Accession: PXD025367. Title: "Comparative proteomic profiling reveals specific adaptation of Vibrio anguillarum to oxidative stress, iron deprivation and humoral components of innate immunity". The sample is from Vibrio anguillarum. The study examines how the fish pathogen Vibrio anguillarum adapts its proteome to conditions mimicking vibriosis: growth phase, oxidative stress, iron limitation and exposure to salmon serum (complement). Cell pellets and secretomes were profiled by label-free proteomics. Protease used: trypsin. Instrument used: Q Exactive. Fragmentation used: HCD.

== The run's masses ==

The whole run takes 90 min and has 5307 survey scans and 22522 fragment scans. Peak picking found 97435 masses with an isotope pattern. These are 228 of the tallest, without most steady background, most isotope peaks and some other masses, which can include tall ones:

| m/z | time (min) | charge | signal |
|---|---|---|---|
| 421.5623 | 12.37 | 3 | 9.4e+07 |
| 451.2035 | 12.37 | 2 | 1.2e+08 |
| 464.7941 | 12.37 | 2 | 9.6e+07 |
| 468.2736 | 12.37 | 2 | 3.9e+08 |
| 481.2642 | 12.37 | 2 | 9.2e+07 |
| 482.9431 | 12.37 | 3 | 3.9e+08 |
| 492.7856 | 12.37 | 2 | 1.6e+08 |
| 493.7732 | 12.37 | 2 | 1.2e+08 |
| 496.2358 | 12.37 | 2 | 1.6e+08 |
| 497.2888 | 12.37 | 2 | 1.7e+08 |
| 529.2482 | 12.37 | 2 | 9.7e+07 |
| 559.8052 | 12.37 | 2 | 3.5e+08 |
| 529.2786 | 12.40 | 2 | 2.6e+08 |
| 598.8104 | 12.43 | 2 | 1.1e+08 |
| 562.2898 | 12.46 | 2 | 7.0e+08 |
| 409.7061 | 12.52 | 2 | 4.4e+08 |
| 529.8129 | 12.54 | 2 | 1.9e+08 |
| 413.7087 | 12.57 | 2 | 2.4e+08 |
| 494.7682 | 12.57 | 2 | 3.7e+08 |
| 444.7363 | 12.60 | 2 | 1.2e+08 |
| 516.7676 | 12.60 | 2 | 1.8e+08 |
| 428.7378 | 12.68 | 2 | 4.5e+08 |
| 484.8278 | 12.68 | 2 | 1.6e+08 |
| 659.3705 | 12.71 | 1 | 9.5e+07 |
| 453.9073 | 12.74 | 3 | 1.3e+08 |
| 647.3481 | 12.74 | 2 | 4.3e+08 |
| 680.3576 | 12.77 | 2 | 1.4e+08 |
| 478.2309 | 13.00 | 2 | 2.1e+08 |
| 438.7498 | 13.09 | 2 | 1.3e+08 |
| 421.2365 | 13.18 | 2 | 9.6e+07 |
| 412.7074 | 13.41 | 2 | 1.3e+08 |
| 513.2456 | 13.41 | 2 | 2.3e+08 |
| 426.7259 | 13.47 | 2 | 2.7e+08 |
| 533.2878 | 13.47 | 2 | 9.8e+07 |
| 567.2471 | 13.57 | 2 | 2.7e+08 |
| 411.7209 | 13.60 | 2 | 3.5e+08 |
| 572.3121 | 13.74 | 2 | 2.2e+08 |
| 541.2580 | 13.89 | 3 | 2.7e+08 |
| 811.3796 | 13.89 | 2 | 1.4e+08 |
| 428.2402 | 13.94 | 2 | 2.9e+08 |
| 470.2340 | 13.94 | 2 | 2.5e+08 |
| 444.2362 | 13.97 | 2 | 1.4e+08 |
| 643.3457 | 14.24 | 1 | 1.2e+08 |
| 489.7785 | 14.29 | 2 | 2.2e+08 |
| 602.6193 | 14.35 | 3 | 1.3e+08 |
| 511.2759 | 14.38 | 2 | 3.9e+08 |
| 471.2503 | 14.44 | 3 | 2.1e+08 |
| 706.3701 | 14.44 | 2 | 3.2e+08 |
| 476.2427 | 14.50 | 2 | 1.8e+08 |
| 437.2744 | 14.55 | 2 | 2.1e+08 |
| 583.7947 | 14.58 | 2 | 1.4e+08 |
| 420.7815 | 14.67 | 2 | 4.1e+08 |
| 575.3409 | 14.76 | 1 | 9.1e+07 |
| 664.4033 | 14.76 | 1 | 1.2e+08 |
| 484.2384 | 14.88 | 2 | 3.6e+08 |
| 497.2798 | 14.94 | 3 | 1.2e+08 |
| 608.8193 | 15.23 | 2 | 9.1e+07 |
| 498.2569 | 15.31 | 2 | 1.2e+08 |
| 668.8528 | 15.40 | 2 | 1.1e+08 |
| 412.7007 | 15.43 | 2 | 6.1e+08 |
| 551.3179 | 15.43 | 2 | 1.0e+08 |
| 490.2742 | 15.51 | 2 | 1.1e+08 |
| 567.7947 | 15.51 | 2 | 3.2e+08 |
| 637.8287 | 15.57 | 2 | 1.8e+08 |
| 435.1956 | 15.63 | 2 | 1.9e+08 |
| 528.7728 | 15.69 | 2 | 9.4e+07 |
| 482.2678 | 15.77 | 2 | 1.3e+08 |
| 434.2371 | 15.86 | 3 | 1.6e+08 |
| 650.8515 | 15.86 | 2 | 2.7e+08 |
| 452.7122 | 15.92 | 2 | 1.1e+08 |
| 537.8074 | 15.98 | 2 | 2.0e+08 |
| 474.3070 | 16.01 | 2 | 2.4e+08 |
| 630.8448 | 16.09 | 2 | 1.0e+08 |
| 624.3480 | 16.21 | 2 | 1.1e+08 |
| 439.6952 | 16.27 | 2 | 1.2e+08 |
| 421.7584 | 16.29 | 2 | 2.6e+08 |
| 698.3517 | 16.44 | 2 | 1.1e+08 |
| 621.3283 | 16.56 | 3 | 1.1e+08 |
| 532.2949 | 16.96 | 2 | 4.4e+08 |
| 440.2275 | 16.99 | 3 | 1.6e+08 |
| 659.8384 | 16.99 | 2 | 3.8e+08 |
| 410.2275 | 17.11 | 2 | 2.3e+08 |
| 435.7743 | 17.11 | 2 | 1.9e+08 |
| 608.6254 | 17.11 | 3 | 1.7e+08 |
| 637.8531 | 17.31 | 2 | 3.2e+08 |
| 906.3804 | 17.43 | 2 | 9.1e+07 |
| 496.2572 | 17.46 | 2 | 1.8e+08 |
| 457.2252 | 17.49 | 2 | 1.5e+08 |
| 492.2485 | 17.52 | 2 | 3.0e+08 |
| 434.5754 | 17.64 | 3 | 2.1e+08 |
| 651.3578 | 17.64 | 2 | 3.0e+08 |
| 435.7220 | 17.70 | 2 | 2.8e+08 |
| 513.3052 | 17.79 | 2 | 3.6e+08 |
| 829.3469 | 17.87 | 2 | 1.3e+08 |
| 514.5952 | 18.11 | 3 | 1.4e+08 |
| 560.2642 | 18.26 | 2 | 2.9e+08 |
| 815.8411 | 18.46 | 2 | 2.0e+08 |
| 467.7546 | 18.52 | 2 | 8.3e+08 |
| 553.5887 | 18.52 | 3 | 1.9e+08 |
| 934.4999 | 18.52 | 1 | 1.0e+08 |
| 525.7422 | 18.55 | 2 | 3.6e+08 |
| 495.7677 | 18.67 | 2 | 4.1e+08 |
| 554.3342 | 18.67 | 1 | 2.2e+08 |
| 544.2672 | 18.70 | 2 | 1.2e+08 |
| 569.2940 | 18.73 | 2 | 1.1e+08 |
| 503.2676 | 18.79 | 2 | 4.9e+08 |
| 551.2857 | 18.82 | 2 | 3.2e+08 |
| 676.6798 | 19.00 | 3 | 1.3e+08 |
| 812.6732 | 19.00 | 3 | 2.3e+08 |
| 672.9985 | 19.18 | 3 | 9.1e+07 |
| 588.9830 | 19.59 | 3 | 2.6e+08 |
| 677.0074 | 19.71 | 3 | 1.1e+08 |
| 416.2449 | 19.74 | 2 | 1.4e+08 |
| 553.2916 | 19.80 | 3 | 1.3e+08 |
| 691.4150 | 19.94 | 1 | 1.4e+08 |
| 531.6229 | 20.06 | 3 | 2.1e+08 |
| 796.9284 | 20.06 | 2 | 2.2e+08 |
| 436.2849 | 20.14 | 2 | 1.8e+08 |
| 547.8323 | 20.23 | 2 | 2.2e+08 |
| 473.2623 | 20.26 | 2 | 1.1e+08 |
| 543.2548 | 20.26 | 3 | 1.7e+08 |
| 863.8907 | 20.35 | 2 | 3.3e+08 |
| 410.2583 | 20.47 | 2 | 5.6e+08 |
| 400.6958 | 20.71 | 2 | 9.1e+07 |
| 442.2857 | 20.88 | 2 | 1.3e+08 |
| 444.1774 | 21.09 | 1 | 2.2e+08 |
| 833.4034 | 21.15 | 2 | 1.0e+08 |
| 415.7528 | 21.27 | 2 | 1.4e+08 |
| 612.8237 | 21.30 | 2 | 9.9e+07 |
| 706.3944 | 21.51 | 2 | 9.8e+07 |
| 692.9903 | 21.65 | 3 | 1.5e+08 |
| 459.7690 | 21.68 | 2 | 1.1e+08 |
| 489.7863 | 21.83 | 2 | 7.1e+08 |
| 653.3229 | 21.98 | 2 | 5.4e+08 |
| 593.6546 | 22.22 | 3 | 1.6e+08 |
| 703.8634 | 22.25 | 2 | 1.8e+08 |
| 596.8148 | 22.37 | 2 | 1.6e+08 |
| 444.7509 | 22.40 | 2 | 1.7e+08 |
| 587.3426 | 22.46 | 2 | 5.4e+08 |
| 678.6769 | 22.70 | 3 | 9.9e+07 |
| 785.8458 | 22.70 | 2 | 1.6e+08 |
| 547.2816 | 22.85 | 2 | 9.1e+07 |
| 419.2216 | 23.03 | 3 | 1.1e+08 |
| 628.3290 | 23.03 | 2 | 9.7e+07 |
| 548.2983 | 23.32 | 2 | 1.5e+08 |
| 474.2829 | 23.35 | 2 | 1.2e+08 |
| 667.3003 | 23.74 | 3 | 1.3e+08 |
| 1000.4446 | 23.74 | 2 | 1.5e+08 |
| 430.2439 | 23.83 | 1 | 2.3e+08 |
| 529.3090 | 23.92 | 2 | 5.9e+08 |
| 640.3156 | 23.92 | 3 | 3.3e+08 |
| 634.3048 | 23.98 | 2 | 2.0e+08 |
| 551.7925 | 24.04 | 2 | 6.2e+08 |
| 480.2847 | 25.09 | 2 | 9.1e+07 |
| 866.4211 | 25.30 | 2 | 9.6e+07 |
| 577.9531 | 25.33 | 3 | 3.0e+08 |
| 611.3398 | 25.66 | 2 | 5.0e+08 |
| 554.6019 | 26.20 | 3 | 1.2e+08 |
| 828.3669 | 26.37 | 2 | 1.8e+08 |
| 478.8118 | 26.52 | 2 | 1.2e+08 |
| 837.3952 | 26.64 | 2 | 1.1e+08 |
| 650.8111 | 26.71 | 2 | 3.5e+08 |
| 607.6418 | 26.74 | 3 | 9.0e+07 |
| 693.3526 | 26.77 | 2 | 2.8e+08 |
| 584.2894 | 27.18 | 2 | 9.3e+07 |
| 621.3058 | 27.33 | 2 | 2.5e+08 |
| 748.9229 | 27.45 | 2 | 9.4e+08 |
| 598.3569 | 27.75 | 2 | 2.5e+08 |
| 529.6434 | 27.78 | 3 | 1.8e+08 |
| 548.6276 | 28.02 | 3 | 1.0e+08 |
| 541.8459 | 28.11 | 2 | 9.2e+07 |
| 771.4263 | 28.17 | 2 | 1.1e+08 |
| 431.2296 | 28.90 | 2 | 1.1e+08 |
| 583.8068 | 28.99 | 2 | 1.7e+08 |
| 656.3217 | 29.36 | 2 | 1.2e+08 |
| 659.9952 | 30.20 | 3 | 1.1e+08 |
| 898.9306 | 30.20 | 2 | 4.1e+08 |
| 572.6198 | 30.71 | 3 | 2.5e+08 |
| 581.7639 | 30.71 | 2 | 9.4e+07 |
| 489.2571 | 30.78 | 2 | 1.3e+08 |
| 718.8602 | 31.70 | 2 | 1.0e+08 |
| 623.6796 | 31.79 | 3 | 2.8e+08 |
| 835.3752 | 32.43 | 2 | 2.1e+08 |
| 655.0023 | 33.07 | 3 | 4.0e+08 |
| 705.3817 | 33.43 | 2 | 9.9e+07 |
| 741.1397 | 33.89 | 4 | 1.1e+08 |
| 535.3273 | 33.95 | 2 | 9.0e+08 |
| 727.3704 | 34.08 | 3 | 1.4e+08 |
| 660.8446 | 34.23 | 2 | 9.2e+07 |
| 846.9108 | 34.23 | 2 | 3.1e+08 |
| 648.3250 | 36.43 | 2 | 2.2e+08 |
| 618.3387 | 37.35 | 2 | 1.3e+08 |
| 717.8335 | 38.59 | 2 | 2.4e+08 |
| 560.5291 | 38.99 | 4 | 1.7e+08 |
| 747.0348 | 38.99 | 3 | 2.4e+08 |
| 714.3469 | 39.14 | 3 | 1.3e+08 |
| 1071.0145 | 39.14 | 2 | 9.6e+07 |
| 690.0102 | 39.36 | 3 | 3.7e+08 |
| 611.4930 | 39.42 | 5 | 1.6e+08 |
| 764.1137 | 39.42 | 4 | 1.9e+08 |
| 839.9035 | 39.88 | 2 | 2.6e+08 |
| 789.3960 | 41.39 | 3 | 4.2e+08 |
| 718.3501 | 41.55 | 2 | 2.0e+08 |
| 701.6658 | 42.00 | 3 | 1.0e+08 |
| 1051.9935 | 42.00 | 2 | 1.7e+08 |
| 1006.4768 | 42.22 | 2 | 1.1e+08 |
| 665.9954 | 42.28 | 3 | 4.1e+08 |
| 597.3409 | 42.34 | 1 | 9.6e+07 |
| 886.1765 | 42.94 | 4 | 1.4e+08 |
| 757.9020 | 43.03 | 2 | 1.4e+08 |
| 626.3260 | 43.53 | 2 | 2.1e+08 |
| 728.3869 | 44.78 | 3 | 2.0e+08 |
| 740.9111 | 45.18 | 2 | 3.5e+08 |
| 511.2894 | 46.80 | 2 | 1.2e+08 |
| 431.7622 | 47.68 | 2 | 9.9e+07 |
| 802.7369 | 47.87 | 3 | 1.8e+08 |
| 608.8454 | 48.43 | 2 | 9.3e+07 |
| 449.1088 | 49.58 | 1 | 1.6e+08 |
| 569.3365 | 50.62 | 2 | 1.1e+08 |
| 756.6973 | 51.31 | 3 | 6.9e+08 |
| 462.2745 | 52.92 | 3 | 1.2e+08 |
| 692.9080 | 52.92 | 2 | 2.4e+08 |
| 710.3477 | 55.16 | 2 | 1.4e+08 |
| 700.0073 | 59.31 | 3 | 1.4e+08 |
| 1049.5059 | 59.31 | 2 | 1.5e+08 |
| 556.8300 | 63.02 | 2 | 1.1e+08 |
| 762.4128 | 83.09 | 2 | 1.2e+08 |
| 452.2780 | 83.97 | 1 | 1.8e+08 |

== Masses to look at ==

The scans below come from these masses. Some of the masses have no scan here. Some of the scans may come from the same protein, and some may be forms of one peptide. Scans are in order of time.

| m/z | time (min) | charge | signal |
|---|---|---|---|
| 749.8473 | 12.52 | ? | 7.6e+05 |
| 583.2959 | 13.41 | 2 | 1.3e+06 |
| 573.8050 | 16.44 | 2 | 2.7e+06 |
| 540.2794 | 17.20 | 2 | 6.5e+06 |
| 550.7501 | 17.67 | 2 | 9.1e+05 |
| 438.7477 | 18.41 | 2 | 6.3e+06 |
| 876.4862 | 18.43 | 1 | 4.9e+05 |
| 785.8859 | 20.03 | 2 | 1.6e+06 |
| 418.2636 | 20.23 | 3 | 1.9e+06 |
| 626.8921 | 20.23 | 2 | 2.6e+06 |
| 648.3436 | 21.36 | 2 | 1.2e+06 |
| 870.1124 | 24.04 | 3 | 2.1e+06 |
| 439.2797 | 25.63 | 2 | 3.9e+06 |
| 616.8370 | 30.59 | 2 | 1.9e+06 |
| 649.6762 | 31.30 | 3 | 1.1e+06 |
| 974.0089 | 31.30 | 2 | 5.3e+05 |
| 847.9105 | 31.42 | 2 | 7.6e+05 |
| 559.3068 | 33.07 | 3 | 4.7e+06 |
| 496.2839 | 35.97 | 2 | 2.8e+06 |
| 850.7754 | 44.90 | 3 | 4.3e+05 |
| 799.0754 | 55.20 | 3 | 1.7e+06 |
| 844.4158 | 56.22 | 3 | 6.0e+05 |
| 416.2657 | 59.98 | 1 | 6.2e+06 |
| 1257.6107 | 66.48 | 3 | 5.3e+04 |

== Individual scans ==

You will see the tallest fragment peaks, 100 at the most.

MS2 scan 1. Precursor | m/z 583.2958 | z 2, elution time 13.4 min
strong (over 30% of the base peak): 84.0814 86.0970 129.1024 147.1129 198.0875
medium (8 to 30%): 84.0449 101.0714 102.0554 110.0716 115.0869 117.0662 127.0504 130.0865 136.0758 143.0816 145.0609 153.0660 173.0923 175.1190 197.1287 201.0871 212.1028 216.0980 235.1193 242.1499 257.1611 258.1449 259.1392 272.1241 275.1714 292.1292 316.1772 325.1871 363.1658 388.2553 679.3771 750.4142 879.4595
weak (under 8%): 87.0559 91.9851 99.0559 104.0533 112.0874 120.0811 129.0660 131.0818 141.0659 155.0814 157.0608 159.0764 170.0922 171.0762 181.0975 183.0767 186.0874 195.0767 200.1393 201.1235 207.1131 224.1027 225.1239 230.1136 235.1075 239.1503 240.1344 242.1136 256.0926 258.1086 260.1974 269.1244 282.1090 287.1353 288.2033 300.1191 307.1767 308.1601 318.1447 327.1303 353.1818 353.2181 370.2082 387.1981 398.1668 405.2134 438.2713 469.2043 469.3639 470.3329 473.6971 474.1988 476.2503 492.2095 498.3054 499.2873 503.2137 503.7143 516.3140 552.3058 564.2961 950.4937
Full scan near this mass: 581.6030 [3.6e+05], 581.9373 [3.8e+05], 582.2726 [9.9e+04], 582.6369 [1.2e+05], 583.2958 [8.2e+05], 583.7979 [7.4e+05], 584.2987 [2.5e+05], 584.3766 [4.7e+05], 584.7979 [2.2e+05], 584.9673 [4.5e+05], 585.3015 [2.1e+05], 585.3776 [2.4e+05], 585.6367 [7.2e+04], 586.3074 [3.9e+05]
Best match: GSAAEAYQLQK
Confidence: confident
Alternative assignments: none found
Source protein: peptidase Do (DYL72_04740, A0A289GCP9)
Interpreted peaks: imm. E-H2O 84.0449, imm. K-NH3 84.0814, imm. L/I 86.0970, imm. Q 101.0714, imm. E 102.0554, internal-AA-CO 115.0869, a2 117.0662, b2-H2O 127.0504, y1-H2O 129.1024, y1-NH3 130.0865, internal-SA-CO 131.0818, imm. Y 136.0758, internal-SA-H2O 141.0659, internal-AA 143.0816, b2 145.0609, y1 147.1129, internal-SA 159.0764, internal-AE-CO 173.0923, internal-AE-H2O 183.0767, b3-H2O 198.0875, internal-AE 201.0871, internal-AY-CO 207.1131, internal-SAA-H2O 212.1028, b3 216.0980, internal-SAA 230.1136, internal-AY 235.1075, internal-QL 242.1499, y2-H2O 257.1611, y2-NH3 258.1449, a4 259.1392, b4-H2O 269.1244, internal-AAE 272.1241, y2 275.1714, b4 287.1353, internal-YQ 292.1292, internal-AYQ 363.1658, internal-QLQ 370.2082, y3 388.2553, b5-H2O 398.1668, internal-YQL 405.2134, b6-H2O 469.2043, internal-AYQL 476.2503, internal-EAYQ 492.2095, y4-H2O 498.3054, y4-NH3 499.2873, y4 516.3140, y5 679.3771, y6 750.4142, y7 879.4595, y8 950.4937

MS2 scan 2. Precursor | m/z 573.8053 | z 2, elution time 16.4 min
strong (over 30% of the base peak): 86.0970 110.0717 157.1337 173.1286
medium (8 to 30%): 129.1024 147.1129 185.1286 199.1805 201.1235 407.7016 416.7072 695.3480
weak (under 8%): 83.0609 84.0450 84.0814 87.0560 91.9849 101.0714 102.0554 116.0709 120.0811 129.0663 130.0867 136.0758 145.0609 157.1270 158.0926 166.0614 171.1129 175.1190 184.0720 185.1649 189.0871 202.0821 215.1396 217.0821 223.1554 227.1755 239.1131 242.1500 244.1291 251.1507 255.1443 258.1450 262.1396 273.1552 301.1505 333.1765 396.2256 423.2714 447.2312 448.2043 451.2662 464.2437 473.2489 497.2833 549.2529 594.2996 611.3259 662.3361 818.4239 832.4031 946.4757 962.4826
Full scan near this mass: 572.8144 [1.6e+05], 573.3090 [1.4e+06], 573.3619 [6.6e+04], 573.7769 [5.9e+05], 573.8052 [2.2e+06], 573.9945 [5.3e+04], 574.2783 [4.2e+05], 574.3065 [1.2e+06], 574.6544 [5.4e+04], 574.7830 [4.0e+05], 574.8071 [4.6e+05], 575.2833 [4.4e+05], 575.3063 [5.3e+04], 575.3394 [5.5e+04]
Best match: ALGSGVITDADK
Confidence: confident
Alternative assignments: none found
Source protein: peptidase Do (DYL72_04740, A0A289GCP9)
Interpreted peaks: imm. K-NH3 84.0814, imm. L/I 86.0970, y1-H2O 129.1024, y1-NH3 130.0867, internal-GS 145.0609, y1 147.1129, a2 157.1337, internal-LG 171.1129, internal-GSG-H2O 184.0720, b2 185.1286, internal-TD-CO 189.0871, internal-GSG 202.0821, internal-IT 215.1396, internal-TD 217.0821, b3 242.1500, y2-H2O 244.1291, internal-LGS 258.1450, y2 262.1396, internal-GSGV 301.1505, y3 333.1765, y4 448.2043, y5 549.2529, y6 662.3361, y8 818.4239, y10 962.4826

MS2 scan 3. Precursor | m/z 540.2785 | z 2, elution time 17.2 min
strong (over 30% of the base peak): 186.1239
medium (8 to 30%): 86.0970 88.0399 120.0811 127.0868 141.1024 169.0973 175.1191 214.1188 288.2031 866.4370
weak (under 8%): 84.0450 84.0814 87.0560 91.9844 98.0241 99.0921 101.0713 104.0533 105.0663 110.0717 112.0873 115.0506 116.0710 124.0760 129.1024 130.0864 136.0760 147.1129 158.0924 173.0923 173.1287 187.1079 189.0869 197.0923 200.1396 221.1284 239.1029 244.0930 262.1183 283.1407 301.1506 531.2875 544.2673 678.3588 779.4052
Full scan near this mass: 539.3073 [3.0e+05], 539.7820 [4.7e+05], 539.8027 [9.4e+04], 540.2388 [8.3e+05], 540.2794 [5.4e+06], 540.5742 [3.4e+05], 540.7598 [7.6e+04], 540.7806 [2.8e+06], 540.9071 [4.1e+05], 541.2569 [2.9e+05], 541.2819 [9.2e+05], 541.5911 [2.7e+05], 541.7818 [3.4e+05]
Best match: NVSTFNELR
Confidence: confident
Alternative assignments: none found
Source protein: peptidase Do (DYL72_04740, A0A289GCP9)
Interpreted peaks: imm. E-H2O 84.0450, imm. L/I 86.0970, a1 87.0560, imm. R-NH3 112.0873, imm. F 120.0811, y1-NH3 158.0924, internal-VS-H2O 169.0973, y1 175.1191, a2 186.1239, internal-VS 187.1079, internal-ST 189.0869, b2-NH3 197.0923, b2 214.1188, internal-NE 244.0930, internal-FN 262.1183, b3-H2O 283.1407, y2 288.2031, b3 301.1506, y4 531.2875, y5 678.3588, y6 779.4052, y7 866.4370

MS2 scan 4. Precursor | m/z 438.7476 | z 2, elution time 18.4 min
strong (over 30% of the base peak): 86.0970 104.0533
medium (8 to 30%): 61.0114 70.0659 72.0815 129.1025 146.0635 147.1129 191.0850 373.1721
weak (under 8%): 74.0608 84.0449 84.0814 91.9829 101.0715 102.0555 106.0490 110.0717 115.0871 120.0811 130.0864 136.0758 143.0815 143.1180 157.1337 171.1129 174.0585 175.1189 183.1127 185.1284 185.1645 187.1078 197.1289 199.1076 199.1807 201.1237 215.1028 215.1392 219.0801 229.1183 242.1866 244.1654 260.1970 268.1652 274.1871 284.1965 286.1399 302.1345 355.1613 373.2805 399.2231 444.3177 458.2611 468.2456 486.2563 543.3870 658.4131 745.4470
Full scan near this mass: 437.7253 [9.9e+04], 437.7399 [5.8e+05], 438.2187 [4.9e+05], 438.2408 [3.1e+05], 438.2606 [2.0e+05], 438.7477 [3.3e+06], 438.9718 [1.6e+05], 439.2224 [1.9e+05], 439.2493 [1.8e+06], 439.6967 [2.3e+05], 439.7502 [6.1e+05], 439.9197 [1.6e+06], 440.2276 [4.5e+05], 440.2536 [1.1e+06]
Best match: MSDVALIK
Confidence: confident
Alternative assignments: none found
Source protein: peptidase Do (DYL72_04740, A0A289GCP9)
Interpreted peaks: imm. V 72.0815, imm. K-NH3 84.0814, imm. L/I 86.0970, imm. M 104.0533, y1-H2O 129.1025, y1-NH3 130.0864, internal-VA-CO 143.1180, y1 147.1129, internal-AL-CO 157.1337, internal-VA 171.1129, internal-AL 185.1284, internal-DV-CO 187.1078, a2 191.0850, internal-DV 215.1028, b2 219.0801, y2-H2O 242.1866, y2 260.1970, internal-VAL 284.1965, internal-DVA 286.1399, internal-SDV 302.1345, internal-SDVA 373.1721, y3 373.2805, internal-DVAL 399.2231, y4 444.3177, y5 543.3870, y6 658.4131, y7 745.4470

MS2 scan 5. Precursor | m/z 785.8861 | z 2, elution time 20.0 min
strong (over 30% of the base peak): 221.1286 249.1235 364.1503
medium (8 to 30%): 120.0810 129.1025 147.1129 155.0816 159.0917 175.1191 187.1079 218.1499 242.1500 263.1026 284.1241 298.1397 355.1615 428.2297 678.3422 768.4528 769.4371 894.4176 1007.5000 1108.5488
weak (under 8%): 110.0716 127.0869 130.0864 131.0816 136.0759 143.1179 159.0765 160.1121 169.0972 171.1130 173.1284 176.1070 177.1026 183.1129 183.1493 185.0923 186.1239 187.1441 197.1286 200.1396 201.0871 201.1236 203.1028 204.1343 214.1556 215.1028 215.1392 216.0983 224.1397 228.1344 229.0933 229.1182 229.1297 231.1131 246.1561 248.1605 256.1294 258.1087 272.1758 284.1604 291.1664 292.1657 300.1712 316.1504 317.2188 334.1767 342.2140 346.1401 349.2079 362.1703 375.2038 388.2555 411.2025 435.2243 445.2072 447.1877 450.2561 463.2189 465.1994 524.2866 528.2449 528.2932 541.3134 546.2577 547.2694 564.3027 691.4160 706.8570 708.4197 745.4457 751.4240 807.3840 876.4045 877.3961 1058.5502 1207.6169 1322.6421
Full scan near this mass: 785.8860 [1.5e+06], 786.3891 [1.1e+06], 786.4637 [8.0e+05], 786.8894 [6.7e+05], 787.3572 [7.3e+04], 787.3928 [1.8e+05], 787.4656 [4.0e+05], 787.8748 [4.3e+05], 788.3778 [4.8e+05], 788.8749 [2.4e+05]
Best match: TFDVTLSENNTTTK
Confidence: confident
Alternative assignments: none found
Source protein: peptidase Do (DYL72_04740, A0A289GCP9)
Interpreted peaks: imm. F 120.0810, y1-H2O 129.1025, y1-NH3 130.0864, y1 147.1129, internal-VT-CO 173.1284, internal-VT-H2O 183.1129, internal-TT-H2O 185.0923, internal-DV-CO 187.1079, internal-TL-CO 187.1441, internal-TL-H2O 197.1286, internal-VT 201.1236, internal-TT 203.1028, internal-DV 215.1028, internal-TL 215.1392, internal-NT 216.0983, a2 221.1286, internal-NN 229.0933, b2-H2O 231.1131, y2 248.1605, b2 249.1235, internal-FD 263.1026, internal-DVT-H2O 298.1397, internal-DVT 316.1504, b3-H2O 346.1401, y3 349.2079, internal-FDV 362.1703, b3 364.1503, a4 435.2243, b4-H2O 445.2072, y4 450.2561, b4 463.2189, b5-H2O 546.2577, y5-NH3 547.2694, y5 564.3027, y6 678.3422, y7 807.3840, y8-H2O 876.4045, y8-NH3 877.3961, y8 894.4176, y9 1007.5000, y10 1108.5488, y11 1207.6169, y12 1322.6421

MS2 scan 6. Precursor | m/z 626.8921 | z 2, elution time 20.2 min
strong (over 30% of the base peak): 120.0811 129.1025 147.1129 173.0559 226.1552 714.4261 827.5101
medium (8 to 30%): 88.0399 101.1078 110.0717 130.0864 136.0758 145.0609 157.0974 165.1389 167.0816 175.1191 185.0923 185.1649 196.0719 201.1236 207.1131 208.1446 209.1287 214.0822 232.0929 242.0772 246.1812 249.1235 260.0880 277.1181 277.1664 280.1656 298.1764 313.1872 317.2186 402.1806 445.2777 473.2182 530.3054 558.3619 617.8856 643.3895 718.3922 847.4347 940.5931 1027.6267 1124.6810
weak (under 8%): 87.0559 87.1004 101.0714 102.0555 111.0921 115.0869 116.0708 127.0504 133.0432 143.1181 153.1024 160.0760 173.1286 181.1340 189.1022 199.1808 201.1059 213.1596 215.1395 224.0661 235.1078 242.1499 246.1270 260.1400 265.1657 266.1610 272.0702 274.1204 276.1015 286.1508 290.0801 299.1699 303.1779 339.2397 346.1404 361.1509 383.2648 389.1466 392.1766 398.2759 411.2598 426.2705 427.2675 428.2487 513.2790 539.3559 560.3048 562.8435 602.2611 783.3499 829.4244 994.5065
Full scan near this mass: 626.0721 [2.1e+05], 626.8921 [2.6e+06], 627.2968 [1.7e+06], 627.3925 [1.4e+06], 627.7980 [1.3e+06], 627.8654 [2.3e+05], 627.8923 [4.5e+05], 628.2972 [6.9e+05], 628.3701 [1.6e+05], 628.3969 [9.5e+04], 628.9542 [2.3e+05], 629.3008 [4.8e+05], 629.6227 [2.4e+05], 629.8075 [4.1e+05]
Best match: KPSILALNIQR
Confidence: confident
Alternative assignments: none found
Source protein: peptidase Do (DYL72_04740, A0A289GCP9)
Interpreted peaks: imm. N 87.0559, imm. Q 101.0714, a1 101.1078, y1 175.1191, b2-H2O 208.1446, b2-NH3 209.1287, b2 226.1552, internal-PSI-H2O 280.1656, y2-NH3 286.1508, internal-PSI 298.1764, internal-ALN 299.1699, y2 303.1779, b3 313.1872, a4 398.2759, internal-PSIL 411.2598, b4 426.2705, y4-NH3 513.2790, y4 530.3054, b5 539.3559, y10²⁺ 562.8435, precursor-H2O²⁺ 617.8856, y5 643.3895, y6 714.4261, y7 827.5101, y8 940.5931, y9 1027.6267, y10 1124.6810
Further peaks fit a co-eluting peptide: DGSFEC(cam)IQAVK/2 at m/z 627.30, with y1 147.1129, b2 173.0559, y2 246.1812, b3 260.0880, y3 317.2186, y4 445.2777, y5 558.3619, y6 718.3922, y7 847.4347, y8 994.5065

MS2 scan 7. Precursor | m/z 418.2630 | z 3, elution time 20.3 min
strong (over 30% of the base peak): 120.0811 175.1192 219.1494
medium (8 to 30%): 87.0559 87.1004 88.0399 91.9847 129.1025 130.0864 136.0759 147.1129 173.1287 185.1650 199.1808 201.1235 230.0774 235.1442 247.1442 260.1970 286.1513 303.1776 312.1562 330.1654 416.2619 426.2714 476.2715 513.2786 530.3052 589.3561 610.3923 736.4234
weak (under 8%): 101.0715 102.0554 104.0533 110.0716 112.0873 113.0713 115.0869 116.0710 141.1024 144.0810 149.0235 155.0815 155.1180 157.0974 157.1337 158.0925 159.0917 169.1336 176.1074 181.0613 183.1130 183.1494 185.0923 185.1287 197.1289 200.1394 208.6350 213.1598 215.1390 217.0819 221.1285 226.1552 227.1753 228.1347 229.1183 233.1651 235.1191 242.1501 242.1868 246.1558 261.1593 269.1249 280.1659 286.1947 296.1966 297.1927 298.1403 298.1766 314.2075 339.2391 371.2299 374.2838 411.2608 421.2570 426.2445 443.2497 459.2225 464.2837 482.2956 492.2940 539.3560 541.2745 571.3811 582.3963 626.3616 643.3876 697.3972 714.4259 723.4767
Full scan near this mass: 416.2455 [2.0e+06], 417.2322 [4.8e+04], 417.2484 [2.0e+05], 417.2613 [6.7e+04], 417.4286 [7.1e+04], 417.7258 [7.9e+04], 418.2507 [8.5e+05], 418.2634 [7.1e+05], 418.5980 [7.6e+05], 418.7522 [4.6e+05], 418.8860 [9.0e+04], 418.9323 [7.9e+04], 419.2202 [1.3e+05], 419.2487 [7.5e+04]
Same neutral mass as scan 6, at another charge and at about the same time. The peaks in common include scan 6's b2, b4, b5, y1, y2, y4, y5 and y6.
Best match: KPSILALNIQR
Confidence: confident
Alternative assignments: none found
Source protein: peptidase Do (DYL72_04740, A0A289GCP9)
Interpreted peaks: imm. N 87.0559, imm. Q 101.0715, imm. R-NH3 112.0873, b3²⁺ 157.0974, y1-NH3 158.0925, y1 175.1192, y3²⁺ 208.6350, b2 226.1552, internal-PSI-H2O 280.1659, y2-NH3 286.1513, internal-SIL-H2O 296.1966, internal-PSI 298.1766, y2 303.1776, internal-SIL 314.2075, internal-PSIL 411.2608, y3 416.2619, b4 426.2714, internal-PSILA 482.2956, y4-NH3 513.2786, y4 530.3052, b5 539.3560, a6 582.3963, b6 610.3923, y5-NH3 626.3616, y5 643.3876, y6-NH3 697.3972, y6 714.4259, b7 723.4767

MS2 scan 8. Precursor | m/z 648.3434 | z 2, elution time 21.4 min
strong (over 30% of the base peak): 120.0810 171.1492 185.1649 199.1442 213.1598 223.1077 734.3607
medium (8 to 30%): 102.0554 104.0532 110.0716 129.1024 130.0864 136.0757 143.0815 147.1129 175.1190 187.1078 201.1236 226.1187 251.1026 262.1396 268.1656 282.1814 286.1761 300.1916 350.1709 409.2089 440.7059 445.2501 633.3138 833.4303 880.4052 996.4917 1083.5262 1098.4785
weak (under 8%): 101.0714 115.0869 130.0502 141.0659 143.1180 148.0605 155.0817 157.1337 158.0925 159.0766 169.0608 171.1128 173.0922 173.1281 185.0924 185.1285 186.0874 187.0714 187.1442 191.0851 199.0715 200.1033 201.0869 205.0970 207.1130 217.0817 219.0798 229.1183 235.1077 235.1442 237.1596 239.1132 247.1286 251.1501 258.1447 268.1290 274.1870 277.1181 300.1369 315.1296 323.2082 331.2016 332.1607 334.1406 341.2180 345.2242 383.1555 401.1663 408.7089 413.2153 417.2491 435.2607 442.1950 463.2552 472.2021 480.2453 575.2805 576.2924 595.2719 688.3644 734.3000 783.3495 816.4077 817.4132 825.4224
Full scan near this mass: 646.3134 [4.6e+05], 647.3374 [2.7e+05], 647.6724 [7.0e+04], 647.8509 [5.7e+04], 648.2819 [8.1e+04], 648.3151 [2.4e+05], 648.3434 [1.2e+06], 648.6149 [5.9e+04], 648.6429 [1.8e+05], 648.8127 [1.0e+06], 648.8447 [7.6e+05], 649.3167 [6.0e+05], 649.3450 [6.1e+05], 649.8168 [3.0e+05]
Best match: LVSYVTGMGNVR
Confidence: confident
Alternative assignments: none found
Source protein: Asparagine--tRNA ligase (asnS, A0AAW4AYU3)
Interpreted peaks: imm. M 104.0532, imm. Y 136.0757, y1-NH3 158.0925, y1 175.1190, a2 185.1649, b2 213.1598, internal-VTG 258.1447, y2 274.1870, b3-H2O 282.1814, b3 300.1916, internal-VSY-H2O 332.1607, internal-VSY 350.1709, y8-NH3²⁺ 408.7089, a4 435.2607, y4 445.2501, b4 463.2552, y5 576.2924, y6 633.3138, y7 734.3607, y8-NH3 816.4077, y8 833.4303, y9 996.4917, y10 1083.5262

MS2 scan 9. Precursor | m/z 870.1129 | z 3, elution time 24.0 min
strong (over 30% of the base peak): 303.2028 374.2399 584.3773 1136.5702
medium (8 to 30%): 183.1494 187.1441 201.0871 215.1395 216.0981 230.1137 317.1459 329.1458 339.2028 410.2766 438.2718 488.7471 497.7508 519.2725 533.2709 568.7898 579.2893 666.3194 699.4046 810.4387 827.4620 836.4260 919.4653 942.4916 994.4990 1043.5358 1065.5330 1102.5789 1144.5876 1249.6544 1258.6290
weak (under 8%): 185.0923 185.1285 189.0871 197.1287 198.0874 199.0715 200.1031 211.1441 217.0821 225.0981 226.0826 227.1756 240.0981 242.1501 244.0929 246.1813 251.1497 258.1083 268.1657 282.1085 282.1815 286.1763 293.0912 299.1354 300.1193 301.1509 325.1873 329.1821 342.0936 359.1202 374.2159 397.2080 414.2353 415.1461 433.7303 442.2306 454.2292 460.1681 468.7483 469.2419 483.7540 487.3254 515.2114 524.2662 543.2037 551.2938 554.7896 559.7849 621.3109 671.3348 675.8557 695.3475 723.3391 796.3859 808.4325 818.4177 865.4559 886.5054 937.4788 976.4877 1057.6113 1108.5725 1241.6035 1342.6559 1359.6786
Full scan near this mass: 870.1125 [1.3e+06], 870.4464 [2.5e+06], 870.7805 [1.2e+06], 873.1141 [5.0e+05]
Best match: AEQLHSGLTGAALTNTTDQDPIAGVK
Confidence: confident
Alternative assignments: none found
Source protein: peptidase Do (DYL72_04740, A0A289GCP9)
Interpreted peaks: internal-PI-CO 183.1494, internal-AL 185.1285, internal-LT-CO 187.1441, internal-TD-CO 189.0871, internal-LT-H2O 197.1287, internal-TN-H2O 198.0874, internal-TD-H2O 199.0715, internal-GAA 200.1031, b2 201.0871, internal-PI 211.1441, internal-LT 215.1395, internal-TN 216.0981, internal-TD 217.0821, internal-HS 225.0981, internal-TGA 230.1137, internal-EQ-H2O 240.0981, internal-QL 242.1501, internal-DQ 244.0929, y2 246.1813, internal-LH 251.1497, internal-EQ 258.1083, internal-PIA 282.1815, y3-NH3 286.1763, internal-TNT-H2O 299.1354, a3 301.1509, y3 303.2028, internal-TNT 317.1459, b3 329.1458, internal-LTN 329.1821, internal-PIAG 339.2028, internal-DQD 359.1202, y4 374.2399, internal-DPIA 397.2080, y8²⁺ 414.2353, internal-PIAGV 438.2718, b4 442.2306, internal-QDPI 454.2292, internal-TDQD 460.1681, b9²⁺ 469.2419, y5 487.3254, b10-H2O²⁺ 488.7471, b10²⁺ 497.7508, b11-H2O²⁺ 524.2662, b11²⁺ 533.2709, a5 551.2938, b12-H2O²⁺ 559.7849, b12²⁺ 568.7898, b5 579.2893, y6 584.3773, y12-NH3²⁺ 621.3109, b6 666.3194, y13-H2O²⁺ 671.3348, b14²⁺ 675.8557, a7 695.3475, y7 699.4046, b7 723.3391, a8 808.4325, y8-NH3 810.4387, b8-H2O 818.4177, y8 827.4620, b8 836.4260, b9-H2O 919.4653, b9 937.4788, y9 942.4916, b10-H2O 976.4877, b10 994.4990, y10 1043.5358, b11 1065.5330, a12 1108.5725, b12 1136.5702, y11 1144.5876, y12-NH3 1241.6035, b13 1249.6544, y12 1258.6290, y13-NH3 1342.6559, y13 1359.6786

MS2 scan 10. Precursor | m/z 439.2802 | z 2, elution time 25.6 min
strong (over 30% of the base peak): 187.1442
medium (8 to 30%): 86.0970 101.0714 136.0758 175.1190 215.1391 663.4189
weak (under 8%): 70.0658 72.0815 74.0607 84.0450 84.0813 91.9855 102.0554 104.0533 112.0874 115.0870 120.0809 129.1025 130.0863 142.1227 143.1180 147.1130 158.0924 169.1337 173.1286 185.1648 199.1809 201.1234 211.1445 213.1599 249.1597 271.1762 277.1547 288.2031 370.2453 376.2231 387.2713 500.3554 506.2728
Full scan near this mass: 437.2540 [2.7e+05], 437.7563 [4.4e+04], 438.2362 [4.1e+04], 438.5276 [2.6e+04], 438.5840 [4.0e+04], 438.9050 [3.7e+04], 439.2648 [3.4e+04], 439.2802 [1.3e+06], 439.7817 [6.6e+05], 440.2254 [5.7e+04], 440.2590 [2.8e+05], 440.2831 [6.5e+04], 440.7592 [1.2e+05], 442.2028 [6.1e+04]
Best match: TIYLVIR
Confidence: confident
Alternative assignments: none found
Source protein: peptidase Do (DYL72_04740, A0A289GCP9)
Interpreted peaks: imm. V 72.0815, a1 74.0607, imm. L/I 86.0970, imm. R-NH3 112.0874, imm. Y 136.0758, y1-NH3 158.0924, y1 175.1190, internal-LV-CO 185.1648, a2 187.1442, internal-LV 213.1599, b2 215.1391, internal-IY-CO 249.1597, y2-NH3 271.1762, internal-IY 277.1547, y2 288.2031, y3-NH3 370.2453, internal-YLV 376.2231, y3 387.2713, y4 500.3554, y5 663.4189

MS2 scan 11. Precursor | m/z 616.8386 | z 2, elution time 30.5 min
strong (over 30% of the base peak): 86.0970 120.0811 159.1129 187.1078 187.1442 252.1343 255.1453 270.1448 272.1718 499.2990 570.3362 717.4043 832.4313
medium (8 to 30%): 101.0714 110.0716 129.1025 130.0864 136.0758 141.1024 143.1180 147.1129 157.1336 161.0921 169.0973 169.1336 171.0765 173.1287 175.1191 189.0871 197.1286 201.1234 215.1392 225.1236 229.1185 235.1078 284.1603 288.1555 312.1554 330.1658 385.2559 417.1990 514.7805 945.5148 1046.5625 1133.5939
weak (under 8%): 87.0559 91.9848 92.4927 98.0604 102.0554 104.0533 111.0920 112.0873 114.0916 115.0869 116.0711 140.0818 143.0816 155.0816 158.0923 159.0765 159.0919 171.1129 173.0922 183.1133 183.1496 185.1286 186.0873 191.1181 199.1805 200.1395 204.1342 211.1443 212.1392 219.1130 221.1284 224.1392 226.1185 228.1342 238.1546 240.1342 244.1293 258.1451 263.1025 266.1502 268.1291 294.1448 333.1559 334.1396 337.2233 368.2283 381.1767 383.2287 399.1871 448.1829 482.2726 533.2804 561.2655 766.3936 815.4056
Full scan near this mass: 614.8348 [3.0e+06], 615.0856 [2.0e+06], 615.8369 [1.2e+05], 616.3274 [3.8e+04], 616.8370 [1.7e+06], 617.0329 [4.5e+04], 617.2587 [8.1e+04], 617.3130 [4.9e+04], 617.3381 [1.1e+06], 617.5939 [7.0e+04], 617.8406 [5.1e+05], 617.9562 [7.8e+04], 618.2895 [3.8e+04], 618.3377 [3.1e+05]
Best match: VSTLDFANLPR
Confidence: confident
Alternative assignments: none found
Source protein: Asparagine--tRNA ligase (asnS, A0AAW4AYU3)
Interpreted peaks: imm. L/I 86.0970, imm. N 87.0559, imm. R-NH3 112.0873, imm. F 120.0811, y1-NH3 158.0923, a2 159.1129, internal-ST-CO 161.0921, b2-H2O 169.0973, internal-ST-H2O 171.0765, y1 175.1191, internal-LP-CO 183.1496, internal-AN 186.0873, b2 187.1078, internal-TL-CO 187.1442, internal-ST 189.0871, internal-FA-CO 191.1181, internal-TL-H2O 197.1286, internal-NL-CO 200.1395, internal-LD-CO 201.1234, internal-LP 211.1443, internal-TL 215.1392, internal-FA 219.1130, internal-NL 228.1342, internal-LD 229.1185, internal-DF-CO 235.1078, y2-NH3 255.1453, internal-DF 263.1025, b3-H2O 270.1448, y2 272.1718, b3 288.1555, internal-TLD-H2O 312.1554, internal-TLD 330.1658, internal-FAN 333.1559, internal-DFA 334.1396, y3-NH3 368.2283, b4-H2O 383.2287, y3 385.2559, internal-STLD 417.1990, internal-DFAN 448.1829, y4-NH3 482.2726, y4 499.2990, y9-H2O²⁺ 514.7805, y5 570.3362, y6 717.4043, y7-NH3 815.4056, y7 832.4313, y8 945.5148, y9 1046.5625, y10 1133.5939

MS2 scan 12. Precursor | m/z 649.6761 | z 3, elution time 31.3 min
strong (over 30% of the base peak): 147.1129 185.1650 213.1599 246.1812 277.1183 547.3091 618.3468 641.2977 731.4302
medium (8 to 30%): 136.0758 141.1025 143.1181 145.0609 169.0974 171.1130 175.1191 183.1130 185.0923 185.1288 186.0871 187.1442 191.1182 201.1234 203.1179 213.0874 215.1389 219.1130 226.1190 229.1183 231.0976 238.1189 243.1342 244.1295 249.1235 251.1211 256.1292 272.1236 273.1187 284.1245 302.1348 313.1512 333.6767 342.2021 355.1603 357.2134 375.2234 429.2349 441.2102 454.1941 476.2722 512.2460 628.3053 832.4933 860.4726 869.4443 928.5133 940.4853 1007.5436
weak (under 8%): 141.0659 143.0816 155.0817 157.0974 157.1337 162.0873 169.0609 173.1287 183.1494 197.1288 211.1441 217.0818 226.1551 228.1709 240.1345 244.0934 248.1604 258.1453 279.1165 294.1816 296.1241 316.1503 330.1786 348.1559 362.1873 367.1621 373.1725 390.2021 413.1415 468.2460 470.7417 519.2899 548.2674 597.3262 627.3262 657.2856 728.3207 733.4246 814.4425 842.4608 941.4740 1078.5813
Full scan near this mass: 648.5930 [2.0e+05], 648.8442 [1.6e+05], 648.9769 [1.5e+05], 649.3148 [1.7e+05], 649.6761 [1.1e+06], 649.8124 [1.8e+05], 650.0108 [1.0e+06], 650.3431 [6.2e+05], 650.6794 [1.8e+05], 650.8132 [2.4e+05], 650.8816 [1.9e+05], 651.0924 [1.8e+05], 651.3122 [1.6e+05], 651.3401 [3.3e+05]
Best match: IVESPASGQAFELAATEVK
Confidence: confident
Alternative assignments: none found
Source protein: Asparagine--tRNA ligase (asnS, A0AAW4AYU3)
Interpreted peaks: y1 147.1129, a2 185.1650, b2 213.1599, internal-AAT-H2O 226.1190, y2-H2O 228.1709, internal-SPA-H2O 238.1189, internal-AAT 244.1295, y2 246.1812, internal-SPA 256.1292, internal-SGQ 273.1187, internal-ATE-H2O 284.1245, internal-ATE 302.1348, internal-PASG 313.1512, internal-VES 316.1503, b3 342.2021, internal-AFE 348.1559, y3-H2O 357.2134, internal-AATE 373.1725, y3 375.2234, internal-FEL 390.2021, b4 429.2349, internal-PASGQ 441.2102, y4 476.2722, internal-PASGQA 512.2460, y5 547.3091, b6 597.3262, y6 618.3468, y7 731.4302, y8-H2O 842.4608, y8 860.4726, b9 869.4443, y9 1007.5436, y10 1078.5813

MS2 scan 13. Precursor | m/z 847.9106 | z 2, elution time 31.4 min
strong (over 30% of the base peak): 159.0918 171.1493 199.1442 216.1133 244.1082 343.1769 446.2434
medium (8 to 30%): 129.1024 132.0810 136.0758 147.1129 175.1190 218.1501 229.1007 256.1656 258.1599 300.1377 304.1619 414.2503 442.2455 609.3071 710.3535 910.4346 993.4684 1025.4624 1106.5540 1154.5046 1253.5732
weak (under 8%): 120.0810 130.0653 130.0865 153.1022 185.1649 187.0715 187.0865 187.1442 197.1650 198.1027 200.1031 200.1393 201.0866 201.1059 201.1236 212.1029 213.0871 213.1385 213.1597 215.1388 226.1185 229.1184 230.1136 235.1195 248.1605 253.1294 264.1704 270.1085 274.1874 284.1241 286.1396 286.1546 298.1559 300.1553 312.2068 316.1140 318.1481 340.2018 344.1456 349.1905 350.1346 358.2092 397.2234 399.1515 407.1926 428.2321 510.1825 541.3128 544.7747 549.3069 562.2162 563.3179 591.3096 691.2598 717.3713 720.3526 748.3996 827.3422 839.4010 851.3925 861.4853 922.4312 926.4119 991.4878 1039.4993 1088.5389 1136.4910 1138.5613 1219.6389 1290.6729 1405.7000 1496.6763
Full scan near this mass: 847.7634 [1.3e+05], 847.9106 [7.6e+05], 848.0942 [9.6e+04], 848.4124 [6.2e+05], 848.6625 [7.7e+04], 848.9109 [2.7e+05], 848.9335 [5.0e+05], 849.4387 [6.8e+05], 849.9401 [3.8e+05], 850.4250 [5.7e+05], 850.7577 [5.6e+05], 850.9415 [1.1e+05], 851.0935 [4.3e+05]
Best match: VVGWVEDAETYPMAK
Confidence: confident
Alternative assignments: none found
Source protein: Asparagine--tRNA ligase (asnS, A0AAW4AYU3)
Interpreted peaks: y1-H2O 129.1024, y1-NH3 130.0865, imm. Y 136.0758, y1 147.1129, imm. W 159.0918, a2 171.1493, internal-DA 187.0715, b2 199.1442, y2-H2O 200.1393, internal-AE 201.0866, internal-PM-CO 201.1059, y2-NH3 201.1236, internal-GW-CO 216.1133, y2 218.1501, internal-PM 229.1007, internal-VE 229.1184, internal-GW 244.1082, b3 256.1656, internal-WV-CO 258.1599, internal-WV 286.1546, internal-PMA 300.1377, internal-EDA 316.1140, internal-VGW 343.1769, internal-VED 344.1456, y3 349.1905, a4 414.2503, y4-H2O 428.2321, b4 442.2455, y4 446.2434, b5 541.3128, y5 609.3071, y6 710.3535, y7 839.4010, y8 910.4346, y9 1025.4624, y10-H2O 1136.4910, y10 1154.5046, y11 1253.5732, y13 1496.6763

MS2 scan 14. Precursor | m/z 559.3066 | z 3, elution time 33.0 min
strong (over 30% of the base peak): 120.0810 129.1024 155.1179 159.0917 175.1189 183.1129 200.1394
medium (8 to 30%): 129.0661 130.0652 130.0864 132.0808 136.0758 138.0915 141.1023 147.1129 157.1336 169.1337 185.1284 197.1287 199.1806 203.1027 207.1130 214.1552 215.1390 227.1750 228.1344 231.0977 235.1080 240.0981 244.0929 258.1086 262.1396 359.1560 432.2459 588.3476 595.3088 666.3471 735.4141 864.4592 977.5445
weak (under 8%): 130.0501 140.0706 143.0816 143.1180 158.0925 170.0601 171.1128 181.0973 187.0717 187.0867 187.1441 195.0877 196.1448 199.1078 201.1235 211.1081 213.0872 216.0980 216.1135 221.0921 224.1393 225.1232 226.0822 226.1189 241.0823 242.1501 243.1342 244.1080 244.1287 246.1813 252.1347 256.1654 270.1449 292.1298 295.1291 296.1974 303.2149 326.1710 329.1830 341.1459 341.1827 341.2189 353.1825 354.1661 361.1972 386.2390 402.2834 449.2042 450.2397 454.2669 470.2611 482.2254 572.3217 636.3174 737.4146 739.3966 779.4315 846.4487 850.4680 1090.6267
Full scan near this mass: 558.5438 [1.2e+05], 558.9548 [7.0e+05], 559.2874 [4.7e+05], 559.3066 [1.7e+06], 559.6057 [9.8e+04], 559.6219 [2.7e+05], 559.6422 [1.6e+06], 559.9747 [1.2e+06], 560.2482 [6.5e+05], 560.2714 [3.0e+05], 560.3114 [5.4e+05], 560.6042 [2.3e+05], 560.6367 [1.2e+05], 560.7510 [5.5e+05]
Best match: NLTEQILEFGEVKR
Confidence: confident
Alternative assignments: none found
Source protein: peptidase Do (DYL72_04740, A0A289GCP9)
Interpreted peaks: imm. F 120.0810, y1-NH3 158.0925, y1 175.1189, a2 200.1394, b2-NH3 211.1081, b2 228.1344, y2 303.2149, b3 329.1830, internal-TEQ-H2O 341.1459, internal-TEQ 359.1560, y3 402.2834, y5 588.3476, y6 735.4141, y7-H2O 846.4487, y7 864.4592, y8 977.5445, y9 1090.6267

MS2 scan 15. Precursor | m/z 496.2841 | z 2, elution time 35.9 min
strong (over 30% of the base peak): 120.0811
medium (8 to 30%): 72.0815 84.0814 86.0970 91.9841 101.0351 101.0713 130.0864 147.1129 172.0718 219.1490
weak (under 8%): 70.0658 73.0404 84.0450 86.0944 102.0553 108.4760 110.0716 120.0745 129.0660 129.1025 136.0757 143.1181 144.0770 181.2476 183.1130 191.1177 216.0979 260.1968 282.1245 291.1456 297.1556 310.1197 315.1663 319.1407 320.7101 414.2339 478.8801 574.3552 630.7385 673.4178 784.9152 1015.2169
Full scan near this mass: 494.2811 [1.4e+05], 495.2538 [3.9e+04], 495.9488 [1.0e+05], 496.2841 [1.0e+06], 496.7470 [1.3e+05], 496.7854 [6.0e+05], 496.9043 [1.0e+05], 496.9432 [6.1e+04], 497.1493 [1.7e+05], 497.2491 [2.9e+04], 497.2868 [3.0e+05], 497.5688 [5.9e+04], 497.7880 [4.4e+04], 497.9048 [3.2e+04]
Best match: (carb)-GAFVSQVIK
Confidence: probable
Alternative assignments: none found
Source protein: peptidase Do (DYL72_04740, A0A289GCP9)
Interpreted peaks: imm. V 72.0815, a1 73.0404, imm. Q-NH3 84.0450, imm. K-NH3 84.0814, imm. L/I 86.0970, b1 101.0351, imm. Q 101.0713, imm. F 120.0811, y1-H2O 129.1025, y1-NH3 130.0864, a2 144.0770, y1 147.1129, b2 172.0718, internal-SQ 216.0979, y2 260.1968, a3 291.1456, internal-VSQ-H2O 297.1556, internal-VSQ 315.1663, b3 319.1407, internal-VSQV 414.2339, y5 574.3552

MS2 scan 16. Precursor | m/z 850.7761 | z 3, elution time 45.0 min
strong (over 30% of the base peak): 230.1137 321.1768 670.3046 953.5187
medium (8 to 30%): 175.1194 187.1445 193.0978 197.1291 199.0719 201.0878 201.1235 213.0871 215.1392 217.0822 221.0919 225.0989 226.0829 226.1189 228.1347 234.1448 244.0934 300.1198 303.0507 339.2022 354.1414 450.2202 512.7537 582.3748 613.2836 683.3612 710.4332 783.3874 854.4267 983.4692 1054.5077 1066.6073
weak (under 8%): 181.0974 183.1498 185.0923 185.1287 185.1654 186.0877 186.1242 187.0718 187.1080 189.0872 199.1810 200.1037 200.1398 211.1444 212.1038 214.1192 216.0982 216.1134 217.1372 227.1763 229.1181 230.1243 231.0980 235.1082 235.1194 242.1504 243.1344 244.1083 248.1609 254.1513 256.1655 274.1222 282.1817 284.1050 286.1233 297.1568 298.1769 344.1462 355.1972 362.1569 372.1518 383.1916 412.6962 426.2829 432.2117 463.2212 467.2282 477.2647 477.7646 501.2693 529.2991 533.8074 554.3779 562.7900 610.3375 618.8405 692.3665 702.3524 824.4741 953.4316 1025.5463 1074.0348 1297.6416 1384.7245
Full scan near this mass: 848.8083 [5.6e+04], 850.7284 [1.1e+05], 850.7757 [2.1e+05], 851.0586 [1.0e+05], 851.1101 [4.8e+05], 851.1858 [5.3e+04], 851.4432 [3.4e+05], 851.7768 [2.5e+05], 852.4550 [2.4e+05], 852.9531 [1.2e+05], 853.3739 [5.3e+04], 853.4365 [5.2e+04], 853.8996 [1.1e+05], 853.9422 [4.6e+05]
Best match: RGVLGVQGGEITSELAEALGYESSK
Confidence: confident
Alternative assignments: none found
Source protein: peptidase Do (DYL72_04740, A0A289GCP9)
Interpreted peaks: internal-GGE-H2O 226.0829, y2 234.1448, internal-ALG 242.1504, internal-GGE 244.0934, y3 321.1768, internal-QGGE 372.1518, y7-H2O²⁺ 383.1916, b4 426.2829, y4-H2O 432.2117, y4 450.2202, internal-LGYE 463.2212, b10²⁺ 477.2647, b10²⁺ iso1 477.7646, b11²⁺ 533.8074, a6 554.3779, b6 582.3748, y5 613.2836, b13-H2O²⁺ 618.8405, y6 670.3046, b14-H2O²⁺ 683.3612, b14²⁺ 692.3665, b7 710.4332, y7 783.3874, b9 824.4741, y8 854.4267, b10 953.5187, y9 983.4692, y10 1054.5077, b11 1066.6073

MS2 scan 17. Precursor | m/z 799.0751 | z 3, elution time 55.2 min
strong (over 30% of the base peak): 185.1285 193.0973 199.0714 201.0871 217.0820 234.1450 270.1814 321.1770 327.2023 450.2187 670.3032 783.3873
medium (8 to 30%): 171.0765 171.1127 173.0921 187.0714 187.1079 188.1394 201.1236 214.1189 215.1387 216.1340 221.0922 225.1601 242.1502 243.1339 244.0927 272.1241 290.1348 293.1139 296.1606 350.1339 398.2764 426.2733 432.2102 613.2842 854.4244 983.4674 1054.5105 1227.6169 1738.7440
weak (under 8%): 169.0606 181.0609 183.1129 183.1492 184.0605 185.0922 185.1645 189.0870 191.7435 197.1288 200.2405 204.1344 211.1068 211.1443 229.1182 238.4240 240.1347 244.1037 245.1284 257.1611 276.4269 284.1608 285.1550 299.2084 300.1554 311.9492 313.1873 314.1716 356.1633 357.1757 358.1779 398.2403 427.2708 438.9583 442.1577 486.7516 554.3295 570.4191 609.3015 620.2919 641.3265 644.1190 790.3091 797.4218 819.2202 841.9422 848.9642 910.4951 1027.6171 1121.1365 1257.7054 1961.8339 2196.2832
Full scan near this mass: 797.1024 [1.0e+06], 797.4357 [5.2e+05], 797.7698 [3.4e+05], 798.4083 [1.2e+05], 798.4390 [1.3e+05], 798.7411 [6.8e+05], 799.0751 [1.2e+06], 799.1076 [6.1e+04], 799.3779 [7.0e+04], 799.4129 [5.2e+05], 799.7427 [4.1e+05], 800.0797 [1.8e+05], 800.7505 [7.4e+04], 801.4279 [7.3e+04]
Best match: GVLGVQGGEITSELAEALGYESSK selected as M+1
Confidence: confident
Alternative assignments: none found
Source protein: peptidase Do (DYL72_04740, A0A289GCP9)
Interpreted peaks: y2-H2O 216.1340, y2 234.1450, internal-ALG 242.1502, internal-GGE 244.0927, b3 270.1814, internal-AEA 272.1241, internal-GVQ 285.1550, internal-ELA-H2O 296.1606, a4 299.2084, internal-GEI 300.1554, internal-ELA 314.1716, y3 321.1770, b4 327.2023, internal-GYE 350.1339, internal-GGEI 357.1757, internal-LGVQ 398.2403, a5 398.2764, b5 426.2733, y4-H2O 432.2102, y4 450.2187, b6 554.3295, y5 613.2842, y6 670.3032, y7 783.3873, b9 797.4218, y8 854.4244, b10 910.4951, y9 983.4674, y10 1054.5105, b13 1227.6169

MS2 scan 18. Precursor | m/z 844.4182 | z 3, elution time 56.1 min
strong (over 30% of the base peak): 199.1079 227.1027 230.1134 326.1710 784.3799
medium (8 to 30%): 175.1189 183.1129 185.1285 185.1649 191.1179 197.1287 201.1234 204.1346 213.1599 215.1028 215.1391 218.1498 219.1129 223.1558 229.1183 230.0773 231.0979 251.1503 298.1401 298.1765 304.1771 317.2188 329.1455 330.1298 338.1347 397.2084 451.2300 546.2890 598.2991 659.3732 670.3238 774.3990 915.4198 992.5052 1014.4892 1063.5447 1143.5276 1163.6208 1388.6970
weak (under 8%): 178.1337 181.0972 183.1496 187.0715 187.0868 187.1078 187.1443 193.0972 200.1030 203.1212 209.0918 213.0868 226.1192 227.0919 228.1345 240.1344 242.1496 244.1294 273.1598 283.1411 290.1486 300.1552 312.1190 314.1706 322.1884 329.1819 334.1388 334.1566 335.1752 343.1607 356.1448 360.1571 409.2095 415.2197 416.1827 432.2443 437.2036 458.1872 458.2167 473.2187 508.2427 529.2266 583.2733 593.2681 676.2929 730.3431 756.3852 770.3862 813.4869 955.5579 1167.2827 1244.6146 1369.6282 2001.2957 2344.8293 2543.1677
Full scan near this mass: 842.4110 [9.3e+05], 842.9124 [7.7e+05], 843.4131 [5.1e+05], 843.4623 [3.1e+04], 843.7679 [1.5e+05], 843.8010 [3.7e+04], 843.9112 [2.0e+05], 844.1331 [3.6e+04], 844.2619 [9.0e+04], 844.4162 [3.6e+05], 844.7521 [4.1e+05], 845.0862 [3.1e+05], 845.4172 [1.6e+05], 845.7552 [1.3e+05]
Best match: HLAEFWMVEPEVAFADLNDVAK
Confidence: confident
Alternative assignments: none found
Source protein: Asparagine--tRNA ligase (asnS, A0AAW4AYU3)
Interpreted peaks: y2-NH3 201.1234, y2 218.1498, a2 223.1558, b4²⁺ 226.1192, b2 251.1503, internal-AFA 290.1486, internal-EVA 300.1552, b3-H2O 304.1771, internal-LAE 314.1706, y3 317.2188, b3 322.1884, internal-VEP 326.1710, internal-NDV 329.1455, internal-FAD 334.1388, internal-EPE-H2O 338.1347, internal-DLN 343.1607, internal-EPE 356.1448, internal-MVE 360.1571, internal-PEVA 397.2084, y4-NH3 415.2197, y4 432.2443, b4 451.2300, internal-DLND 458.1872, b7²⁺ 458.2167, y5 546.2890, b5 598.2991, y6 659.3732, y7-H2O 756.3852, y7 774.3990, b6 784.3799, b7 915.4198, y9 992.5052, b8 1014.4892, y10 1063.5447, b9 1143.5276, b11 1369.6282, y13 1388.6970

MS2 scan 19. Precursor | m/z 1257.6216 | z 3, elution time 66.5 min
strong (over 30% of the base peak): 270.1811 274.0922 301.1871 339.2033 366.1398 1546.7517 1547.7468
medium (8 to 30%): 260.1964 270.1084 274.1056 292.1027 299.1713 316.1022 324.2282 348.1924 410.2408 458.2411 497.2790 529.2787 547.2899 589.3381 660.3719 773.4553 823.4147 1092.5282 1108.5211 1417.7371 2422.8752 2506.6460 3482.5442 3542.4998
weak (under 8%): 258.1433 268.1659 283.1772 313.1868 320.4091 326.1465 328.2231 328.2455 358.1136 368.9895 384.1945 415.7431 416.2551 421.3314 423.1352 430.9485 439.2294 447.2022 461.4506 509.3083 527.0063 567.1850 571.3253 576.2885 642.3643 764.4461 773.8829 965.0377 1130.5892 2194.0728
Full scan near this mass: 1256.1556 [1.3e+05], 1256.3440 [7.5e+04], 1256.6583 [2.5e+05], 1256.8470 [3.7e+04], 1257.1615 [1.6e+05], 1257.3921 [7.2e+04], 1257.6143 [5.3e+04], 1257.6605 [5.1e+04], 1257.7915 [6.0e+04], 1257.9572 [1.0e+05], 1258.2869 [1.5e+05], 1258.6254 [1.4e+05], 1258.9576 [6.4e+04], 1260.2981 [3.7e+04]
Best match: AGISFLAIYDGSC(cam)FDPIQAVVPNNLNNYNDEVLK
Confidence: possible
Alternative assignments: none found
Source protein: Asparagine--tRNA ligase (asnS, A0AAW4AYU3), if the peptide is right
Interpreted peaks: y2 260.1964, b5-H2O 458.2411, b6-H2O 571.3253, b6 589.3381, b7-H2O 642.3643, b7 660.3719, b8 773.4553, y13²⁺ 773.8829, y14²⁺ 823.4147, y9 1108.5211, y13 1546.7517, y27-NH3²⁺ 1547.7468

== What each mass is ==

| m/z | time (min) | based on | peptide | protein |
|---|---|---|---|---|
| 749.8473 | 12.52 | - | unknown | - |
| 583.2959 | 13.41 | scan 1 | GSAAEAYQLQK | peptidase Do (A0A289GCP9) |
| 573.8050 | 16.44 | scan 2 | ALGSGVITDADK | peptidase Do (A0A289GCP9) |
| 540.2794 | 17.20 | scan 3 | NVSTFNELR | peptidase Do (A0A289GCP9) |
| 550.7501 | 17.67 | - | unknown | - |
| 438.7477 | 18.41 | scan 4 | MSDVALIK | peptidase Do (A0A289GCP9) |
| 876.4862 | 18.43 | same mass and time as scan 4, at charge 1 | MSDVALIK | peptidase Do (A0A289GCP9) |
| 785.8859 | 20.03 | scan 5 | TFDVTLSENNTTTK | peptidase Do (A0A289GCP9) |
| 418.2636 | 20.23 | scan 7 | KPSILALNIQR | peptidase Do (A0A289GCP9) |
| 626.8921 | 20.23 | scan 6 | KPSILALNIQR | peptidase Do (A0A289GCP9) |
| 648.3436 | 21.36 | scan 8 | LVSYVTGMGNVR | asnS |
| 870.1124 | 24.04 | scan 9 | AEQLHSGLTGAALTNTTDQDPIAGVK | peptidase Do (A0A289GCP9) |
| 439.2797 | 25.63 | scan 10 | TIYLVIR | peptidase Do (A0A289GCP9) |
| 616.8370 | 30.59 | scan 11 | VSTLDFANLPR | asnS |
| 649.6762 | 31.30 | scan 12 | IVESPASGQAFELAATEVK | asnS |
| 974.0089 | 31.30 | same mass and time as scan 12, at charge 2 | IVESPASGQAFELAATEVK | asnS |
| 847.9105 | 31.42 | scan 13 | VVGWVEDAETYPMAK | asnS |
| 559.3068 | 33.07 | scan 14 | NLTEQILEFGEVKR | peptidase Do (A0A289GCP9) |
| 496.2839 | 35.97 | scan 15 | (carb)-GAFVSQVIK | peptidase Do (A0A289GCP9) |
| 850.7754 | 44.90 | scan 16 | RGVLGVQGGEITSELAEALGYESSK | peptidase Do (A0A289GCP9) |
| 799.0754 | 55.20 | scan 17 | GVLGVQGGEITSELAEALGYESSK selected as M+1 | peptidase Do (A0A289GCP9) |
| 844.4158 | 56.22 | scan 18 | HLAEFWMVEPEVAFADLNDVAK | asnS |
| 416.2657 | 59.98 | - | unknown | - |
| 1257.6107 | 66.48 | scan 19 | AGISFLAIYDGSC(cam)FDPIQAVVPNNLNNYNDEVLK (uncertain) | asnS, if the peptide is right |

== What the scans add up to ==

- Scans 1, 2, 3, 4, 5, 6, 7, 9, 10, 14, 15, 16 and 17: 12 peptides of peptidase Do (DYL72_04740, A0A289GCP9). These scans cover residues 90-101, 137-144, 253-299, 321-329, 353-392, 399-409, 434-444 and 448-454 of its 454 residues.
- Scans 8, 11, 12, 13 and 18: 5 peptides of Asparagine--tRNA ligase (asnS, A0AAW4AYU3). These scans cover residues 80-113, 179-189, 243-264 and 441-452 of its 466 residues. Scan 19 may belong here too.